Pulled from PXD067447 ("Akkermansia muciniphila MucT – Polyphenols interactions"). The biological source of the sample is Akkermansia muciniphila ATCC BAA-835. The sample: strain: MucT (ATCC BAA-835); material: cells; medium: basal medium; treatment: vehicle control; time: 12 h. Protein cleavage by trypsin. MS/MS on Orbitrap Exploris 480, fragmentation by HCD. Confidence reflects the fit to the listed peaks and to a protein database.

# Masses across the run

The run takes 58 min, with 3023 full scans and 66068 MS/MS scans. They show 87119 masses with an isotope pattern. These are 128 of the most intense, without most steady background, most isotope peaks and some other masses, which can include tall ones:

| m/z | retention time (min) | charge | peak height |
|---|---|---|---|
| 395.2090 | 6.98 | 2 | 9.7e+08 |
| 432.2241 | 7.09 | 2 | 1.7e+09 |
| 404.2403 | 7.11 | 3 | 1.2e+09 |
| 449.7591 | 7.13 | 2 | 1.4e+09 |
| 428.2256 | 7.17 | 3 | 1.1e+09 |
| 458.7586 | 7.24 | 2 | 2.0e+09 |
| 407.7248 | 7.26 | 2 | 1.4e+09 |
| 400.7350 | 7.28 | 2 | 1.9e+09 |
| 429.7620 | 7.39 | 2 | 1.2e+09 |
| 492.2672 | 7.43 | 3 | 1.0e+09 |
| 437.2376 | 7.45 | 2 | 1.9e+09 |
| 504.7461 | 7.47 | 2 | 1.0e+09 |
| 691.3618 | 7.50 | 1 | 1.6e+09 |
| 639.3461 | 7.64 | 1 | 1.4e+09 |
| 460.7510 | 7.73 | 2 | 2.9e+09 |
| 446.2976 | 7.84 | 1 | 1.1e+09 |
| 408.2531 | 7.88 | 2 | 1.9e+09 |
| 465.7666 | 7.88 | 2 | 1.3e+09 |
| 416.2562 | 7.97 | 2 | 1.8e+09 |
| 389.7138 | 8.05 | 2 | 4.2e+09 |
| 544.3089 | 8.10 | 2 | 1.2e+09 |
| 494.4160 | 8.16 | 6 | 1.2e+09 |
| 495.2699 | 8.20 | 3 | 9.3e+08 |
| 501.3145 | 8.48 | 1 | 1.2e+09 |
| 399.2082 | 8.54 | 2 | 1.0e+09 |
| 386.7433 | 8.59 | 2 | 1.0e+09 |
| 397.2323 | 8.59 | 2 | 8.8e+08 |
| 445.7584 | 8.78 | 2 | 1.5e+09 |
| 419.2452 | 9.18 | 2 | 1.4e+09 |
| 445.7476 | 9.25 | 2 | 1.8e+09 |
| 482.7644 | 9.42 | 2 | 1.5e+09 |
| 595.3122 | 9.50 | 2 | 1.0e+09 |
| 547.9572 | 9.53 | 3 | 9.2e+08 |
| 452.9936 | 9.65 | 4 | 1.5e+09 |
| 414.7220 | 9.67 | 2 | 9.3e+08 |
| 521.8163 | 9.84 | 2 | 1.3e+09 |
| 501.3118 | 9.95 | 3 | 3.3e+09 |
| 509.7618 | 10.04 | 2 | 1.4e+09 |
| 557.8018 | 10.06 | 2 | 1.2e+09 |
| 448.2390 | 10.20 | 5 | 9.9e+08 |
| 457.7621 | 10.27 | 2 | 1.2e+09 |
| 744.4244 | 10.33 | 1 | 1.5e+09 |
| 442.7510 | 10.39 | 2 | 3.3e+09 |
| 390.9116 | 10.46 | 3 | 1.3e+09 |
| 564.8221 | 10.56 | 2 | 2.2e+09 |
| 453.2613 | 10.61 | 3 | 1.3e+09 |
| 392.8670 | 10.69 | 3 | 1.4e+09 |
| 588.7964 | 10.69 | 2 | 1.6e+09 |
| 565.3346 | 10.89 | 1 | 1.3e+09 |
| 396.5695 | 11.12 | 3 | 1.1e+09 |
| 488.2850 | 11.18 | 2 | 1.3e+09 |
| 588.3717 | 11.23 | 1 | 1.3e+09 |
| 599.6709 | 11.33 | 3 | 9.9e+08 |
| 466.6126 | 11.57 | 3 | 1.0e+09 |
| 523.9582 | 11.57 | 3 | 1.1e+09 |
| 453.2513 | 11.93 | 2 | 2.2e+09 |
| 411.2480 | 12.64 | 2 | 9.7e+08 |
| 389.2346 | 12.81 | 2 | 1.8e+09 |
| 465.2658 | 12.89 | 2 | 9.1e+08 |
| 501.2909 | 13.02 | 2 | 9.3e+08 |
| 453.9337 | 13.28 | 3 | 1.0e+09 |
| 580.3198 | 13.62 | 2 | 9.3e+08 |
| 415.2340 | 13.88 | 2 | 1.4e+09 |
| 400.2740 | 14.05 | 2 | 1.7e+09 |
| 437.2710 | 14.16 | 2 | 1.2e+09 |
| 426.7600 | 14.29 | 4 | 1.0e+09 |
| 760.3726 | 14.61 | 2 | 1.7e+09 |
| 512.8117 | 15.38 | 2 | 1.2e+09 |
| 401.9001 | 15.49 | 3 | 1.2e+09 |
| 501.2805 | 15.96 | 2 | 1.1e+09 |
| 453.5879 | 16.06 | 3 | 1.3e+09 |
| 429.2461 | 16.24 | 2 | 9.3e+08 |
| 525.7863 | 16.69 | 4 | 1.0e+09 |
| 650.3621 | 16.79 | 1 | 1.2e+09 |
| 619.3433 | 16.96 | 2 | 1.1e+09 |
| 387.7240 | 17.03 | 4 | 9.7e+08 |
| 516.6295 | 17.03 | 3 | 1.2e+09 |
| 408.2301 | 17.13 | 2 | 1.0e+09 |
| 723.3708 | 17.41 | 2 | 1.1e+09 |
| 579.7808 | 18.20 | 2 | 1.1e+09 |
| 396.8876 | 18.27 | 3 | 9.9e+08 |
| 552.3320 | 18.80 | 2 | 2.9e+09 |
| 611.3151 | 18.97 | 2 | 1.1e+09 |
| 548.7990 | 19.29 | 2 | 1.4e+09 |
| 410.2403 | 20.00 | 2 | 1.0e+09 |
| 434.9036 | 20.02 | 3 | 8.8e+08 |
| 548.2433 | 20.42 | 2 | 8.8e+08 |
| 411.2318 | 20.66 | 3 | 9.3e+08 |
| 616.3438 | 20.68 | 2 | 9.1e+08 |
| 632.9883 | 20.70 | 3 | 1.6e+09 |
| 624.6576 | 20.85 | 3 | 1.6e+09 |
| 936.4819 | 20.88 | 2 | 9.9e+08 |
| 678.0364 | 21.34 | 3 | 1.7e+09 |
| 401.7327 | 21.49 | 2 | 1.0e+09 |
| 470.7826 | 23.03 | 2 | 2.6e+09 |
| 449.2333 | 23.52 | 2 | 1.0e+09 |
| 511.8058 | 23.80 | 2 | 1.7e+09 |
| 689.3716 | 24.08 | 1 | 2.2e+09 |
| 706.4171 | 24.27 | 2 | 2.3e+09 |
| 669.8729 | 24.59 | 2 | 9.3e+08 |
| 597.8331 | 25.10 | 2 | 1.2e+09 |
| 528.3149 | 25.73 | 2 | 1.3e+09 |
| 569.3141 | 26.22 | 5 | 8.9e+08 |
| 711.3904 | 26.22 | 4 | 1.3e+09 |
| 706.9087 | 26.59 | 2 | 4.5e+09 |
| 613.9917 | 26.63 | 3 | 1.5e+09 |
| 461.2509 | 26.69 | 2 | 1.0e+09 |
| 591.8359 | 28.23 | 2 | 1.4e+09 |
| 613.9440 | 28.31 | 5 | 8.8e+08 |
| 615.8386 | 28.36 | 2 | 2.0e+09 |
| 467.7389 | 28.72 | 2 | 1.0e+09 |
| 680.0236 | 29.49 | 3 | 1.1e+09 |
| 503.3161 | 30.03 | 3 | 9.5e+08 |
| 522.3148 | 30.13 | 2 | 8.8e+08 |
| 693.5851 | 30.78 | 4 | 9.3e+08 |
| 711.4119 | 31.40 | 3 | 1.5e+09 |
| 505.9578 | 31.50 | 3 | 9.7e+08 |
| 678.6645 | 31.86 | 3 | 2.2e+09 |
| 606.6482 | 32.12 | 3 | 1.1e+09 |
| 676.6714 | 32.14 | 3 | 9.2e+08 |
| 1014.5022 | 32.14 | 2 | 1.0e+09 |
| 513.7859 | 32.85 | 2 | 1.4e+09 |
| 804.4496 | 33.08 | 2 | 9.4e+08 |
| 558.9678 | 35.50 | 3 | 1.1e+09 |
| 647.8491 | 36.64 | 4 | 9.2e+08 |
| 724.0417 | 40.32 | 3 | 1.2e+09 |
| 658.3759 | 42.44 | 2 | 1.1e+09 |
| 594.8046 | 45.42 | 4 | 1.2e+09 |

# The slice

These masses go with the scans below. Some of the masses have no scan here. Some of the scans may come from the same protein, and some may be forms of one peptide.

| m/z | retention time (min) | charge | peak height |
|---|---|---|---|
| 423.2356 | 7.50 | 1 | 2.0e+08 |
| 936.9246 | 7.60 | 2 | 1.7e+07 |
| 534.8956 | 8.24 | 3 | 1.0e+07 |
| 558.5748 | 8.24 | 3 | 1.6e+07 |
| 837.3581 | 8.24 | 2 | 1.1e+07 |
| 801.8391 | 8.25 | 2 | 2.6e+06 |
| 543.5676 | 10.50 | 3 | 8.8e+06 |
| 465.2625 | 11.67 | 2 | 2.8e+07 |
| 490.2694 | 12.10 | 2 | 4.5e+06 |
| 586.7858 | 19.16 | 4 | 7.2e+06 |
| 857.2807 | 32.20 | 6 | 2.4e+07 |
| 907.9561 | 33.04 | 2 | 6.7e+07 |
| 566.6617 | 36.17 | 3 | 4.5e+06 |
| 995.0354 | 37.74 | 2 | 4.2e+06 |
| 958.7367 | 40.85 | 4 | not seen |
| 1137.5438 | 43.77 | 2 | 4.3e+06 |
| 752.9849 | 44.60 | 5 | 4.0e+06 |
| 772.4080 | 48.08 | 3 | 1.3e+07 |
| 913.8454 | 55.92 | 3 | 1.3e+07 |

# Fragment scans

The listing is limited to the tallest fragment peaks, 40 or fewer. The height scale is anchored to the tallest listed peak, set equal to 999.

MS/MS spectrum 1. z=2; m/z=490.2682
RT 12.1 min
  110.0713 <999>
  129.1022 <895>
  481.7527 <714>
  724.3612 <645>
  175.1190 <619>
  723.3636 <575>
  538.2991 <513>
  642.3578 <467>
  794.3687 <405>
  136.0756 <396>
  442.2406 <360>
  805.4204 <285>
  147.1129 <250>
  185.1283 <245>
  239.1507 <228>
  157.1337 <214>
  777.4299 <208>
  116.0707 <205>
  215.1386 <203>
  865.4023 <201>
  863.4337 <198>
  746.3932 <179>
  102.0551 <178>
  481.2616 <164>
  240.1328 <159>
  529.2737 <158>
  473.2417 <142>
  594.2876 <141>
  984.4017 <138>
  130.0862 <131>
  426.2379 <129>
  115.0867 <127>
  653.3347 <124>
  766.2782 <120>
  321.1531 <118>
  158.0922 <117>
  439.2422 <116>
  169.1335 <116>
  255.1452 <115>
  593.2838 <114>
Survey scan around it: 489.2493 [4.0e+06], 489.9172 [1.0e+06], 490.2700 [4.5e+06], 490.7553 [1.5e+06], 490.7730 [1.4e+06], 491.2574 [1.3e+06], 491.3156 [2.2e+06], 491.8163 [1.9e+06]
Fragment annotation: 136.08 is Y immonium, 158.09 is y1-NH3, 175.12 is y1, 239.15 is b2-NH3, 321.15 is y2-NH3, 442.24 is b4, 481.26 is p-H2O++, 481.75 is p-NH3++, 529.27 is b5, 538.30 is y4, 642.36 is b6, 724.36 is y6, 777.43 is a7, 805.42 is b7, 863.43 is y7-NH3
Potential peptides: {"VRADSLYR": 0.99}
Source protein: ABC transporter related (Amuc_0358, B2UMZ1)

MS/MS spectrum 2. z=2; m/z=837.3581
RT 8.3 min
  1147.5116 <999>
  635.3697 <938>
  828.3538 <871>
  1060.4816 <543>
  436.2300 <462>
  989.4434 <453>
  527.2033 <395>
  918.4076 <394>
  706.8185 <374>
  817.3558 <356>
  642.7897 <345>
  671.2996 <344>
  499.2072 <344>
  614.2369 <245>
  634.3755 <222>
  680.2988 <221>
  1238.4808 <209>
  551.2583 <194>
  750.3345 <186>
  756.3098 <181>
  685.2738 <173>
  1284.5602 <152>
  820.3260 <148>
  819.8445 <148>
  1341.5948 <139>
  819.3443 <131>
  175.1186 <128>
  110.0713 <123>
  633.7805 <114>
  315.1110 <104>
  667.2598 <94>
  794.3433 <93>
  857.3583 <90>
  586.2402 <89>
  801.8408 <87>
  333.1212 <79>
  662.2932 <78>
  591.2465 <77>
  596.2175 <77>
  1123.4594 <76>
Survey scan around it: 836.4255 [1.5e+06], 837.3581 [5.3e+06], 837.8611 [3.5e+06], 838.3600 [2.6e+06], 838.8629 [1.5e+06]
Fragment annotation: 110.07 is H immonium, 175.12 is y1, 315.11 is b3-H2O, 333.12 is b3, 436.23 is y3, 499.21 is a5, 527.20 is b5, 551.26 is y4, 586.24 is a6, 614.24 is b6, 633.78 is y11-H2O++, 642.79 is y11++, 662.29 is y5-H2O, 667.26 is b7-H2O, 671.30 is y12++, 680.30 is y5, 685.27 is b7, 706.82 is y13++, 750.33 is y14++, 756.31 is b8, 817.36 is y6, 828.35 is p-H2O++, 857.36 is b9, 918.41 is y7, 989.44 is y8, 1060.48 is y9, 1123.46 is b11, 1147.51 is y10, 1238.48 is b12, 1284.56 is y11, 1341.59 is y12
Potential peptides: {"C[+71.0371]SAGHSAATHEDFNR": 0.90}
Source protein: N-acetylglucosamine-6-phosphate deacetylase (Amuc_0948, B2UQP5)

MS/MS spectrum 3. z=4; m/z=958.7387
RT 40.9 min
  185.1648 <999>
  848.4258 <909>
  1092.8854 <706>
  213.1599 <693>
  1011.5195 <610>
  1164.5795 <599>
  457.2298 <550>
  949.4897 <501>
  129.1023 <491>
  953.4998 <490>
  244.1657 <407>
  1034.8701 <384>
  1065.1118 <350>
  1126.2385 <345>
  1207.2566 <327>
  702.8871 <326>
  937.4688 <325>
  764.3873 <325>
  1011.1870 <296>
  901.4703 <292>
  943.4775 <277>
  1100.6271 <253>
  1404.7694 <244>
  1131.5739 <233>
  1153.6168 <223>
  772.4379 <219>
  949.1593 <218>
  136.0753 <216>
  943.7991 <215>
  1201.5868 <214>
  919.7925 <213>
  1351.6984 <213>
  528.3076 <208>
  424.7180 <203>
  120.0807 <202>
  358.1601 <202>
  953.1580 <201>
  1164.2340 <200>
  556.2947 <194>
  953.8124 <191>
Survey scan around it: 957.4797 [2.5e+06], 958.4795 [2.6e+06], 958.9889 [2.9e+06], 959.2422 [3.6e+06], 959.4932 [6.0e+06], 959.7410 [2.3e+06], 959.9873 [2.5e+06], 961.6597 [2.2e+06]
Fragment annotation: 120.08 is F immonium, 129.10 is y1-H2O, 136.08 is Y immonium, 185.16 is a2, 213.16 is b2, 244.17 is y2, 358.16 is LED internal, 457.23 is b4, 528.31 is a5, 556.29 is b5, 702.89 is y13++, 772.44 is y7, 901.47 is y8, 949.16 is y25+++, 949.49 is y25+++ 13C, 1011.19 is y27+++, 1011.52 is y27+++ 13C, 1034.87 is y28+++, 1092.89 is y29+++, 1164.23 is y31+++, 1207.26 is y32+++, 1404.77 is y13
Potential peptides: {"VLEDVC[+71.0371]ASVAEYMKNQEFAKTPGVHLEGPFINPK": 0.30}
Source protein: N-acetylglucosamine-6-phosphate deacetylase (Amuc_0948, B2UQP5), if the peptide is right

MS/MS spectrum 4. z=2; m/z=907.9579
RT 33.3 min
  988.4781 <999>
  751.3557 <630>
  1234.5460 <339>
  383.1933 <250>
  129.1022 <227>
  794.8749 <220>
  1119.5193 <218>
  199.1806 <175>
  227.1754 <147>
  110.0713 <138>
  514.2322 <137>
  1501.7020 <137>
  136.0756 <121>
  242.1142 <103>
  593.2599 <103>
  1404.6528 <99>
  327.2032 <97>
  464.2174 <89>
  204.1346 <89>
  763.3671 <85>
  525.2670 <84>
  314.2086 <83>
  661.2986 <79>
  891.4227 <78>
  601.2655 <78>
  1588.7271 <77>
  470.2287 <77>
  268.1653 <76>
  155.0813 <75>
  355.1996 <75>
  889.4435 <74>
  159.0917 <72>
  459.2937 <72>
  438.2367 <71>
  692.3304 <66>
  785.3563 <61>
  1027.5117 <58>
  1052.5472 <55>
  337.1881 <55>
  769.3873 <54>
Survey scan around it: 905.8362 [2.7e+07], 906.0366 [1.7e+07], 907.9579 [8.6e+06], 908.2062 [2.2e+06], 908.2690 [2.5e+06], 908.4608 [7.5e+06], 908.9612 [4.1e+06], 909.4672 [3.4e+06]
Fragment annotation: 129.10 is y1-H2O, 155.08 is PG internal, 199.18 is a2, 204.13 is y2, 227.18 is b2, 242.11 is SPG internal, 268.17 is PGI internal, 314.21 is b3, 355.20 is ISPG internal, 383.19 is PGID internal, 464.22 is y4, 514.23 is PGIDM internal, 525.27 is PGAAVE internal, 593.26 is y5, 692.33 is y6, 751.36 is y15++, 763.37 is y7, 794.87 is y16++, 891.42 is y9, 988.48 is y10, 1052.55 is b11, 1119.52 is y11, 1234.55 is y12, 1404.65 is y14, 1501.70 is y15, 1588.73 is y16
Potential peptides: {"IISPGIDMPGAAVEMEGK": 0.99}
Source protein: N-acetylglucosamine-6-phosphate deacetylase (Amuc_0948, B2UQP5)

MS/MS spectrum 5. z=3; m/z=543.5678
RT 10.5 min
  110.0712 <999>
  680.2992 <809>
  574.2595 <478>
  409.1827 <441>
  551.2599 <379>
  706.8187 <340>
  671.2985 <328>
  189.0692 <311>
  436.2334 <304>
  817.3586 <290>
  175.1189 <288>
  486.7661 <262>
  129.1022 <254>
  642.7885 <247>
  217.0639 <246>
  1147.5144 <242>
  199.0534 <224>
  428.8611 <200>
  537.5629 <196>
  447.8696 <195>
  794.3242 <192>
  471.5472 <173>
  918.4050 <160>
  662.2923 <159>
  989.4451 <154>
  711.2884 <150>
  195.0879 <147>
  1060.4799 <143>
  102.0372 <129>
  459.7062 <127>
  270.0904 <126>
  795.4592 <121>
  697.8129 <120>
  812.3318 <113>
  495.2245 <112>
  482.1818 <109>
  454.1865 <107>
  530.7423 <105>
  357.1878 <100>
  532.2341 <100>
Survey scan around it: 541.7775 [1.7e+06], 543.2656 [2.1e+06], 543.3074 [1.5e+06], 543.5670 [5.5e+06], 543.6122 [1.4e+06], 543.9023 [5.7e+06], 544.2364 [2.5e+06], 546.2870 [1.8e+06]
Against scan 2, the neutral mass is about 45.02 Da lighter. Recurring here: that scan's y6, y7, y8, y9, y10, y11++, y12++ and y13++. Shifted by that mass: scan 2's b5 to 482.18, b8 to 711.29, b9 to 812.33.
Fragment annotation: 102.04 is a1, 110.07 is H immonium, 175.12 is y1, 189.07 is a2, 195.09 is GH internal, 199.05 is b2-H2O, 217.06 is b2, 270.09 is b3-H2O, 409.18 is y6++, 436.23 is y3, 447.87 is y12+++, 454.19 is a5, 459.71 is y7++, 471.55 is y13+++, 482.18 is b5, 495.22 is y8++, 530.74 is y9++, 537.56 is p-H2O+++, 551.26 is y4, 574.26 is y10++, 642.79 is y11++, 662.29 is y5-H2O, 671.30 is y12++, 680.30 is y5, 697.81 is y13-H2O++, 706.82 is y13++, 711.29 is b8, 794.32 is b9-H2O, 812.33 is b9, 817.36 is y6, 918.41 is y7, 989.45 is y8, 1060.48 is y9, 1147.51 is y10
Potential peptides: {"[+26.0157]-CSAGHSAATHEDFNR": 0.85}
Source protein: N-acetylglucosamine-6-phosphate deacetylase (Amuc_0948, B2UQP5)

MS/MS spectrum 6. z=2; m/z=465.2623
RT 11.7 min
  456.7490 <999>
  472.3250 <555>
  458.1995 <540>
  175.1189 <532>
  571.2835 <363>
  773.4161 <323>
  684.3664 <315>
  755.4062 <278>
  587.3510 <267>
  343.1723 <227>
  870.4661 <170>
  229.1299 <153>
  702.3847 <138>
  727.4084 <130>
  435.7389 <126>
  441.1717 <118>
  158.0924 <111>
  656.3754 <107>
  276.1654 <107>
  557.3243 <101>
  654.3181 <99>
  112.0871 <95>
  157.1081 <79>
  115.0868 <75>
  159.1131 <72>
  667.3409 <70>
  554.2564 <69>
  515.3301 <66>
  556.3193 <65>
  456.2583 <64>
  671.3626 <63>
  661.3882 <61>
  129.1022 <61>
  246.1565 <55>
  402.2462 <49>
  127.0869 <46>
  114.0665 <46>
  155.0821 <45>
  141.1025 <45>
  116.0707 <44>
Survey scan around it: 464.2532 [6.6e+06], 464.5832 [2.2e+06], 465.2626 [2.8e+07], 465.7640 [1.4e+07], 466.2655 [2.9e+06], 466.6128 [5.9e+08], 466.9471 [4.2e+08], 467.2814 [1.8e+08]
Fragment annotation: 112.09 is R-NH3 immonium, 157.11 is y1-H2O, 158.09 is y1-NH3, 175.12 is y1, 229.13 is y2-NH3, 246.16 is y2, 343.17 is b3, 441.17 is b4-NH3, 456.26 is p-H2O++, 456.75 is p-NH3++, 458.20 is b4, 472.33 is y4, 554.26 is b5-NH3, 571.28 is b5, 587.35 is y5, 656.38 is a6, 667.34 is b6-NH3, 684.37 is b6, 702.38 is y6, 727.41 is a7, 755.41 is b7, 773.42 is y7
Potential peptides: {"RADDLIAR": 0.99}
Source protein: ABC transporter related (Amuc_0358, B2UMZ1)

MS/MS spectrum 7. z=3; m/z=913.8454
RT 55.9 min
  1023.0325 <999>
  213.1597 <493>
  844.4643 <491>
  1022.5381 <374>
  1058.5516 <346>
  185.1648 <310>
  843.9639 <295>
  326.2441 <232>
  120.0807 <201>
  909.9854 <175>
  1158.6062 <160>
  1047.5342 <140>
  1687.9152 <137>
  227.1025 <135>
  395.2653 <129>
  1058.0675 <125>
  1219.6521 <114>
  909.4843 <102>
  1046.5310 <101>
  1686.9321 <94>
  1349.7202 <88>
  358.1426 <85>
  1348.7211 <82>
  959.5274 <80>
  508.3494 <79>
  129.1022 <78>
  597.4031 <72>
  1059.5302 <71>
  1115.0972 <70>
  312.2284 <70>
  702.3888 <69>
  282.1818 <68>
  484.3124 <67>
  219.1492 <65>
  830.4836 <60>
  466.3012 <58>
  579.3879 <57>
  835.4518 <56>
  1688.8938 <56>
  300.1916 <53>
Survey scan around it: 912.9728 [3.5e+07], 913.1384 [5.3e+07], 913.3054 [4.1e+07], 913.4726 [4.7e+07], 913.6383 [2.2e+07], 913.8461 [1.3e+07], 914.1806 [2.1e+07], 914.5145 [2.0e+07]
Fragment annotation: 120.08 is F immonium, 185.16 is a2, 213.16 is b2, 282.18 is LAP internal, 300.19 is LVS internal, 326.24 is b3, 358.14 is PEM internal, 702.39 is y7, 830.48 is y8, 835.45 is y16-NH3++, 843.96 is y16++, 844.46 is y16++ 13C, 909.48 is y17++, 909.99 is y17++ 13C, 959.53 is y9, 1022.54 is y19++, 1348.72 is y12, 1349.72 is y12 13C, 1686.93 is y16
Potential peptides: {"VLLVSLAPEMPGAIEFIEKATANGIR": 0.90}
Source protein: N-acetylglucosamine-6-phosphate deacetylase (Amuc_0948, B2UQP5)

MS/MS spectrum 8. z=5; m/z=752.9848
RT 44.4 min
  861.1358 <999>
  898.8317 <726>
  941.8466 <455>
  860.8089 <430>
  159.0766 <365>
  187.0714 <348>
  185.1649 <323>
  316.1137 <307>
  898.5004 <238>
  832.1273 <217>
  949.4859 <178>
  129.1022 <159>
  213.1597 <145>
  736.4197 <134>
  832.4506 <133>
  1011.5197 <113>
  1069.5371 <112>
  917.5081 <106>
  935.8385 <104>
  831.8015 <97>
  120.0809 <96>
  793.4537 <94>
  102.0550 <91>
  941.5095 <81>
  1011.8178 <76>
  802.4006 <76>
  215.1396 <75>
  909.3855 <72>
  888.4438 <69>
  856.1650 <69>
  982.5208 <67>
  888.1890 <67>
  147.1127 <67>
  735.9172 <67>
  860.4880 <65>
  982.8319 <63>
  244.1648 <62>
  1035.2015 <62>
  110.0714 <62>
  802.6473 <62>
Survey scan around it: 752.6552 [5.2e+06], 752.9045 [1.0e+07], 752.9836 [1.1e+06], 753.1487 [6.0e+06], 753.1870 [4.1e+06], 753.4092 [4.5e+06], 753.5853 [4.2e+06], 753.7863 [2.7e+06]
Fragment annotation: 102.06 is E immonium, 110.07 is H immonium, 120.08 is F immonium, 129.10 is y1-H2O, 147.11 is y1, 185.16 is a2, 213.16 is b2, 244.16 is y2, 917.51 is y17-H2O++, 982.52 is y18-NH3++
Potential peptides: {"VLEDVCASVAEYMKNQEFAKTPGVHLEGPFINPK": 0.60}
Source protein: N-acetylglucosamine-6-phosphate deacetylase (Amuc_0948, B2UQP5), if the peptide is right

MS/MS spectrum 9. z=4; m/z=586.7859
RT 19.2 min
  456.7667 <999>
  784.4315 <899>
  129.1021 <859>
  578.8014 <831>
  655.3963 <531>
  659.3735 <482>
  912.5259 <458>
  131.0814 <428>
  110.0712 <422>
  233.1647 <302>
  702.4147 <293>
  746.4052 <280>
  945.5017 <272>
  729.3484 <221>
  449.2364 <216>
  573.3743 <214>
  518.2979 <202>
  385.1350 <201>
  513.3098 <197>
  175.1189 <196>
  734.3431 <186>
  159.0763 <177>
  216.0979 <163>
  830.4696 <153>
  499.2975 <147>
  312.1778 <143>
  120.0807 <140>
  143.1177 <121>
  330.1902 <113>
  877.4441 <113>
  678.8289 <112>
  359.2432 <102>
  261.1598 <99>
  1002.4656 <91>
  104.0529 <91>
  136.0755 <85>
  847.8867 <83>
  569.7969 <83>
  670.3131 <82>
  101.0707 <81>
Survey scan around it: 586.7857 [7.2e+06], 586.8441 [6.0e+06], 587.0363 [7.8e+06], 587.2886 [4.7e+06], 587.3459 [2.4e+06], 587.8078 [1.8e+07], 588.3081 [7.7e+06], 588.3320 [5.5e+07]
Fragment annotation: 101.07 is Q immonium, 104.05 is M immonium, 110.07 is H immonium, 131.08 is a2, 136.08 is Y immonium, 159.08 is b2, 175.12 is y1, 216.10 is b3, 312.18 is y2, 330.19 is y5++, 449.24 is y3, 659.37 is y5, 670.31 is b12++, 729.35 is y18+++, 734.34 is b13++, 746.41 is y6, 847.89 is y13++, 877.44 is y7
Potential peptides: {"SAGLAHLTHYC[+71.0371]NQMSPLHHR": 0.70}
Source protein: N-acetylglucosamine-6-phosphate deacetylase (Amuc_0948, B2UQP5), if the peptide is right

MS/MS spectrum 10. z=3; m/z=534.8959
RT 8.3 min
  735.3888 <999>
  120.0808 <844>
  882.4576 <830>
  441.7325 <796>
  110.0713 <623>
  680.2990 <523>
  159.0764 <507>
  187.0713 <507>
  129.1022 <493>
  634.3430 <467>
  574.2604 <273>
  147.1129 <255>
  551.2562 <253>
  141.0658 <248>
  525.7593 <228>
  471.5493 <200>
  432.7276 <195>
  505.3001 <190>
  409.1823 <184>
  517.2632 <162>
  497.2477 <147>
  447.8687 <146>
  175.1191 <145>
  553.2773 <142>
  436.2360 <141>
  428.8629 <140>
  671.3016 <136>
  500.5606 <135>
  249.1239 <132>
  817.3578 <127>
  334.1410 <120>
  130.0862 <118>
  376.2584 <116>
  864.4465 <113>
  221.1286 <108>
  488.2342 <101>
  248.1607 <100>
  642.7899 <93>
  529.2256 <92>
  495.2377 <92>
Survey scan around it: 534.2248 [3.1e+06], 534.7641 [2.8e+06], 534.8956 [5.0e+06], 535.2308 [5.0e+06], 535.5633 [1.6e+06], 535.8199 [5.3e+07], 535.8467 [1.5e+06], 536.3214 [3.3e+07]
Against scan 5, this peptide measures about 26.02 Da lighter. Shared peaks include scan 5's y5, y6, y6++, y10++, y11++, y12++, y12+++ and y13+++.
Fragment annotation: 110.07 is H immonium, 120.08 is F immonium, 175.12 is y1, 409.18 is y6++, 436.24 is y3, 447.87 is y12+++, 471.55 is y13+++, 500.56 is y14+++, 529.23 is p-NH3+++, 551.26 is y4, 574.26 is y10++, 642.79 is y11++, 671.30 is y12++, 680.30 is y5, 817.36 is y6
Potential peptides: {"CSAGHSAATHEDFNR": 0.99}
Source protein: N-acetylglucosamine-6-phosphate deacetylase (Amuc_0948, B2UQP5)
Probably mixed in: GEFTEEKTK, 2+, precursor 534.77. Ions: 147.11 is y1, 187.07 is b2, 248.16 is y2, 334.14 is b3, 376.26 is y3, 505.30 is y4, 634.34 is y5, 735.39 is y6, 882.46 is y7

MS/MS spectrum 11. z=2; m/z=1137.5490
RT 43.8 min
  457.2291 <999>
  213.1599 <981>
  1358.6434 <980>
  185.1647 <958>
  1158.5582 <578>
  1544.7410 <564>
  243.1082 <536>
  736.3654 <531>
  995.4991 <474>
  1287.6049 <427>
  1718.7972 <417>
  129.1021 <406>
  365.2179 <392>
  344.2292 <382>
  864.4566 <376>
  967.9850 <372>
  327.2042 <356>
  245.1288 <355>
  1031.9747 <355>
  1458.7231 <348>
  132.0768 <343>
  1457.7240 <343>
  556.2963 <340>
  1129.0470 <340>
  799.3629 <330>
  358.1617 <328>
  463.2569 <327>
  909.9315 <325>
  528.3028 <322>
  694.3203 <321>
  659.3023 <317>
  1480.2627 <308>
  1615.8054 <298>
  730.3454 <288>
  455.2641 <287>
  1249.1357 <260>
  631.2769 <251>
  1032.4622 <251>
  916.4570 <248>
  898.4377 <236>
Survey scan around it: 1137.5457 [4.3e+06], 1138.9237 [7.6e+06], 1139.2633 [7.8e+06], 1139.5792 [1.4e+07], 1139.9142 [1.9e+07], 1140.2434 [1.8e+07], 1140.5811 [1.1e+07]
Fragment annotation: 129.10 is y1-H2O, 185.16 is a2, 213.16 is b2, 243.11 is NQ internal, 358.16 is LED internal, 365.22 is y3, 457.23 is b4, 528.30 is a5, 556.30 is b5, 659.30 is b6, 730.35 is b7, 736.37 is y6, 799.36 is b8-H2O, 864.46 is y7, 898.44 is b9-H2O, 916.46 is b9, 995.50 is y8, 1158.56 is y9, 1287.60 is y10, 1358.64 is y11, 1457.72 is y12, 1458.72 is y12 13C, 1544.74 is y13, 1718.80 is y15
Potential peptides: {"VLEDVCASVAEYMKNQEFAK": 0.99}
Source protein: N-acetylglucosamine-6-phosphate deacetylase (Amuc_0948, B2UQP5)

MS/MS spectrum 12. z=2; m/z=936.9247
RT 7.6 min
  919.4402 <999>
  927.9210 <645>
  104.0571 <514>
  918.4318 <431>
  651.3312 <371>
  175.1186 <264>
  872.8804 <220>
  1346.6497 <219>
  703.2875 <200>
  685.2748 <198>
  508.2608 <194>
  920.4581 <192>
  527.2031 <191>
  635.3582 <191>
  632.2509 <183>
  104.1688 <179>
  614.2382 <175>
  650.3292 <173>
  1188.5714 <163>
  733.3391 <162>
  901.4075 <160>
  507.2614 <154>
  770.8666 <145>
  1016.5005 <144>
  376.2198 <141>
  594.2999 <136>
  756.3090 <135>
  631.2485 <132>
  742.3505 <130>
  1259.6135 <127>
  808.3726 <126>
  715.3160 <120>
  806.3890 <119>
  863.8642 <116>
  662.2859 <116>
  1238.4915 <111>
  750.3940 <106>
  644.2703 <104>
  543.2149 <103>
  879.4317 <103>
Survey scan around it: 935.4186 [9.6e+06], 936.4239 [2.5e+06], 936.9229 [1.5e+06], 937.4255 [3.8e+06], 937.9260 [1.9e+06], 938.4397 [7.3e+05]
Compared with scan 2, the neutral mass is about 199.13 Da heavier. Shared peaks include that scan's b5, b6, b7, b8 and b12. Moved by the same mass: that scan's y3 to 635.36 (y5 here), y4 to 750.39 (y6 here), y5 to 879.43 (y7 here), y6 to 1016.50 (y8 here), y8 to 1188.57 (y10 here).
Fragment annotation: 527.20 is b5, 614.24 is b6, 635.36 is y5, 685.27 is b7, 733.34 is y13-H2O++, 742.35 is y13++, 750.39 is y6, 756.31 is b8, 770.87 is y14++, 806.39 is y15++, 863.86 is b16++, 879.43 is y7, 927.92 is p-H2O++, 1016.50 is y8, 1188.57 is y10, 1238.49 is b12, 1259.61 is y11, 1346.65 is y12
Potential peptides: {"C[+71.0371]SAGHSAATHEDFNRAK": 0.75}
Source protein: N-acetylglucosamine-6-phosphate deacetylase (Amuc_0948, B2UQP5), if the peptide is right

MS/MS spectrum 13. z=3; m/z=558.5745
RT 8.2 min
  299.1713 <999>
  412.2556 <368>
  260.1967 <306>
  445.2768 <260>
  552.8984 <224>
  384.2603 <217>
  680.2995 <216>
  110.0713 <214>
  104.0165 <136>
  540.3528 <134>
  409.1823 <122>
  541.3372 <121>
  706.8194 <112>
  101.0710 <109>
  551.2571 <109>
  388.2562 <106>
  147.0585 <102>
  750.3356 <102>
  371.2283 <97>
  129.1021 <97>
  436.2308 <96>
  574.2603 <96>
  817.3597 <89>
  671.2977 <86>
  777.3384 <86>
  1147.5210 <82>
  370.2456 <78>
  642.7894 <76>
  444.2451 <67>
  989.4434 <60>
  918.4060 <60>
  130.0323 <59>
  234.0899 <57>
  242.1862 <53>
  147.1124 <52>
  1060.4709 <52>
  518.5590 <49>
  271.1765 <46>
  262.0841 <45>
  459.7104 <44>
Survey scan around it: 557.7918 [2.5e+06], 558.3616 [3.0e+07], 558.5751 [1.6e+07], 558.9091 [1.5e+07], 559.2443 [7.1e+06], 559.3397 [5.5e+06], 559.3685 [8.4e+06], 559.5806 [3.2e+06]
The same neutral mass as scan 2, in a different charge state and at about the same time. The peaks in common include scan 2's y7, y8, y9, y10, y11++, y12++, y13++ and y14++.
Fragment annotation: 110.07 is H immonium, 147.06 is a1, 234.09 is a2, 262.08 is b2, 409.18 is y6++, 436.23 is y3, 459.71 is y7++, 551.26 is y4, 552.90 is p-NH3+++, 574.26 is y10++, 642.79 is y11++, 671.30 is y12++, 680.30 is y5, 706.82 is y13++, 750.34 is y14++, 817.36 is y6, 918.41 is y7, 989.44 is y8, 1060.47 is y9, 1147.52 is y10
Potential peptides: {"C[+71.0371]SAGHSAATHEDFNR": 0.90}
Source protein: N-acetylglucosamine-6-phosphate deacetylase (Amuc_0948, B2UQP5)

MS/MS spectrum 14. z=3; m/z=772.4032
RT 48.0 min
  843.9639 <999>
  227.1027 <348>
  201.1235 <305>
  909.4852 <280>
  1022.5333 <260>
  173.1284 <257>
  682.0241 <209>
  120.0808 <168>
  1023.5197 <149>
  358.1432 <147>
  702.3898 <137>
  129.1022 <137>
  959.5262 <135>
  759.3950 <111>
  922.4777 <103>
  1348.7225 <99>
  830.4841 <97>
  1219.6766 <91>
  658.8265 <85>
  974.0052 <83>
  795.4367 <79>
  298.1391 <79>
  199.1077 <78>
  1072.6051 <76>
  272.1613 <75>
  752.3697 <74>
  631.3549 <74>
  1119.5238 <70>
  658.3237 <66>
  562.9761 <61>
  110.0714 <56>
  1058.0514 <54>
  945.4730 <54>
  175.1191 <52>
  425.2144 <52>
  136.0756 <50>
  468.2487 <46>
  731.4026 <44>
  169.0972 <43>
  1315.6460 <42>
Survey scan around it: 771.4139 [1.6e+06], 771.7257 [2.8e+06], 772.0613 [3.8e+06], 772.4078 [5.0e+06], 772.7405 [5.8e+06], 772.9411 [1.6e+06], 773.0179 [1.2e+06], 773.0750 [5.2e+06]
Compared with scan 7, this peptide measures about 424.33 Da lighter. Shared peaks include that scan's y7, y8, y9, y12, y16++, y17++ and y19++.
Fragment annotation: 120.08 is F immonium, 169.10 is AP internal, 173.13 is a2, 175.12 is y1, 199.11 is PE-CO internal, 201.12 is b2, 227.10 is PE internal, 272.16 is b3, 298.14 is APE internal, 358.14 is PEM internal, 468.25 is PGAIE internal, 631.35 is y6, 682.02 is y19+++, 702.39 is y7, 731.40 is y13++, 795.44 is y15++, 830.48 is y8, 843.96 is y16++, 909.49 is y17++, 959.53 is y9, 974.01 is y18++, 1022.53 is y19++, 1058.05 is y20++, 1072.61 is y10, 1219.68 is y11, 1348.72 is y12
Potential peptides: {"SLAPEMPGAIEFIEKATANGIR": 0.90}
Source protein: N-acetylglucosamine-6-phosphate deacetylase (Amuc_0948, B2UQP5)

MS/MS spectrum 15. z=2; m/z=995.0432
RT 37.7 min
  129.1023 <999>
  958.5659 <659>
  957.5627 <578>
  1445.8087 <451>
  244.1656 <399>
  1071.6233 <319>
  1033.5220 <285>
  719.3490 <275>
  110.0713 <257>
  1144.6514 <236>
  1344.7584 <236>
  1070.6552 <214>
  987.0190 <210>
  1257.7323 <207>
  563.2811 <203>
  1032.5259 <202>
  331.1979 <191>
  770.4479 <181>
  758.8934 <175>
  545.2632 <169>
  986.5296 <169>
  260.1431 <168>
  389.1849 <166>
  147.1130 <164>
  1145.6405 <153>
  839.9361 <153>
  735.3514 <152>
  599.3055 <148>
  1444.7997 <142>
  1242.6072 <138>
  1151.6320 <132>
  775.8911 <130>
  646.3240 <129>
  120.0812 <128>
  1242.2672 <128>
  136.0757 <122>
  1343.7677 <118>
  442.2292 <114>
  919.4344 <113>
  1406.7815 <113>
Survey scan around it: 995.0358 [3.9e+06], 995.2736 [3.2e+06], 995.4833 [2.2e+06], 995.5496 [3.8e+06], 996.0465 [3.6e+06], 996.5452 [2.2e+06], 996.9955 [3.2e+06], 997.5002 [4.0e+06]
Fragment annotation: 129.10 is y1-H2O, 147.11 is y1, 244.17 is y2, 260.14 is b2, 331.20 is y3, 389.18 is b3, 646.32 is b6, 919.43 is b8, 957.56 is y9, 958.57 is y9 13C, 986.53 is p-NH3++, 1032.53 is b9, 1070.66 is y10, 1343.77 is y12, 1444.80 is y13
Potential peptides: {"MKEGVTSWLPTTLTLSPK": 0.99}
Source protein: N-acetylglucosamine-6-phosphate deacetylase (Amuc_0948, B2UQP5)

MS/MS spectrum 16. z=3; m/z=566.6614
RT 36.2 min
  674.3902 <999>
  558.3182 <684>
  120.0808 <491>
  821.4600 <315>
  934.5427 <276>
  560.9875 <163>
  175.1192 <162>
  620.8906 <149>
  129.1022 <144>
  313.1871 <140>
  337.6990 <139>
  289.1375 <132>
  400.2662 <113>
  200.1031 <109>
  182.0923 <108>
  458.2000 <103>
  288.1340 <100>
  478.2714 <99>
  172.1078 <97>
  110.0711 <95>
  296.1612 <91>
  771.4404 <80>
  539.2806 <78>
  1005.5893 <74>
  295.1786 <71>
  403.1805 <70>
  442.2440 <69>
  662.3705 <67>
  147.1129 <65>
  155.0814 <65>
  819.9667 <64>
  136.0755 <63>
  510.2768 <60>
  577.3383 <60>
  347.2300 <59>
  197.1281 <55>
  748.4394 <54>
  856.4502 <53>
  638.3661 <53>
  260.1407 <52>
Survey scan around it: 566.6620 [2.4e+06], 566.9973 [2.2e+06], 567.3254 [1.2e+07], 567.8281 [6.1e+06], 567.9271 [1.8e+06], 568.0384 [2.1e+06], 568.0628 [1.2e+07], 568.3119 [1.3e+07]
Fragment annotation: 175.12 is y1, 337.70 is y6++, 458.20 is b4, 560.99 is p-NH3+++, 620.89 is y11++, 662.37 is b12++, 674.39 is y6, 771.44 is y14++
Potential peptides: {"RADDLIARLGLESLR": 0.90}
Source protein: ABC transporter related (Amuc_0358, B2UMZ1)
Probably mixed in: QALFPVMSIK, 2+, precursor 567.33. Ions: 147.11 is y1, 200.10 is b2, 313.19 is b3, 347.23 is y3, 478.27 is y4, 577.34 is y5, 821.46 is y7, 934.54 is y8

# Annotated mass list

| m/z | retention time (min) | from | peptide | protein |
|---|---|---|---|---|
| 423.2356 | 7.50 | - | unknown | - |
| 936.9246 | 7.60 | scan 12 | C[+71.0371]SAGHSAATHEDFNRAK (uncertain) | N-acetylglucosamine-6-phosphate deacetylase (B2UQP5), if the peptide is right |
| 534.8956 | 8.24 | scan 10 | CSAGHSAATHEDFNR | N-acetylglucosamine-6-phosphate deacetylase (B2UQP5) |
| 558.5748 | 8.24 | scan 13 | C[+71.0371]SAGHSAATHEDFNR | N-acetylglucosamine-6-phosphate deacetylase (B2UQP5) |
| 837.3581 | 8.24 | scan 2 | C[+71.0371]SAGHSAATHEDFNR | N-acetylglucosamine-6-phosphate deacetylase (B2UQP5) |
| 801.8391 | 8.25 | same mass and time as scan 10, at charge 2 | CSAGHSAATHEDFNR | N-acetylglucosamine-6-phosphate deacetylase (B2UQP5) |
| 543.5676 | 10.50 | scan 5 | [+26.0157]-CSAGHSAATHEDFNR | N-acetylglucosamine-6-phosphate deacetylase (B2UQP5) |
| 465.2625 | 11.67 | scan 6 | RADDLIAR | ABC transporter related (B2UMZ1) |
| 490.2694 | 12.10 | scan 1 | VRADSLYR | ABC transporter related (B2UMZ1) |
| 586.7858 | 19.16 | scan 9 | SAGLAHLTHYC[+71.0371]NQMSPLHHR (uncertain) | N-acetylglucosamine-6-phosphate deacetylase (B2UQP5), if the peptide is right |
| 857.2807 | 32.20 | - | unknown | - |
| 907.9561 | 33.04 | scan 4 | IISPGIDMPGAAVEMEGK | N-acetylglucosamine-6-phosphate deacetylase (B2UQP5) |
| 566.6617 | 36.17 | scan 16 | RADDLIARLGLESLR | ABC transporter related (B2UMZ1) |
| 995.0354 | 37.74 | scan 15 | MKEGVTSWLPTTLTLSPK | N-acetylglucosamine-6-phosphate deacetylase (B2UQP5) |
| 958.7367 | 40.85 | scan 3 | VLEDVC[+71.0371]ASVAEYMKNQEFAKTPGVHLEGPFINPK (only a guess) | N-acetylglucosamine-6-phosphate deacetylase (B2UQP5), if the peptide is right |
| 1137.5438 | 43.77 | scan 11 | VLEDVCASVAEYMKNQEFAK | N-acetylglucosamine-6-phosphate deacetylase (B2UQP5) |
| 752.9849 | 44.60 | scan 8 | VLEDVCASVAEYMKNQEFAKTPGVHLEGPFINPK (uncertain) | N-acetylglucosamine-6-phosphate deacetylase (B2UQP5), if the peptide is right |
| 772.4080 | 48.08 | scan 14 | SLAPEMPGAIEFIEKATANGIR | N-acetylglucosamine-6-phosphate deacetylase (B2UQP5) |
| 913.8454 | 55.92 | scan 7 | VLLVSLAPEMPGAIEFIEKATANGIR | N-acetylglucosamine-6-phosphate deacetylase (B2UQP5) |

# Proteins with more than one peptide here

- Scans 1, 6 and 16: 3 peptides of ABC transporter related (Amuc_0358, B2UMZ1). These scans cover residues 66-73 and 113-127 of its 210 residues.
- Scans 2, 4, 5, 7, 10, 11, 13, 14 and 15: 6 peptides of N-acetylglucosamine-6-phosphate deacetylase (Amuc_0948, B2UQP5). These scans cover residues 10-27, 86-123 and 164-204 of its 382 residues. Scans 3, 8, 9 and 12 may belong here too.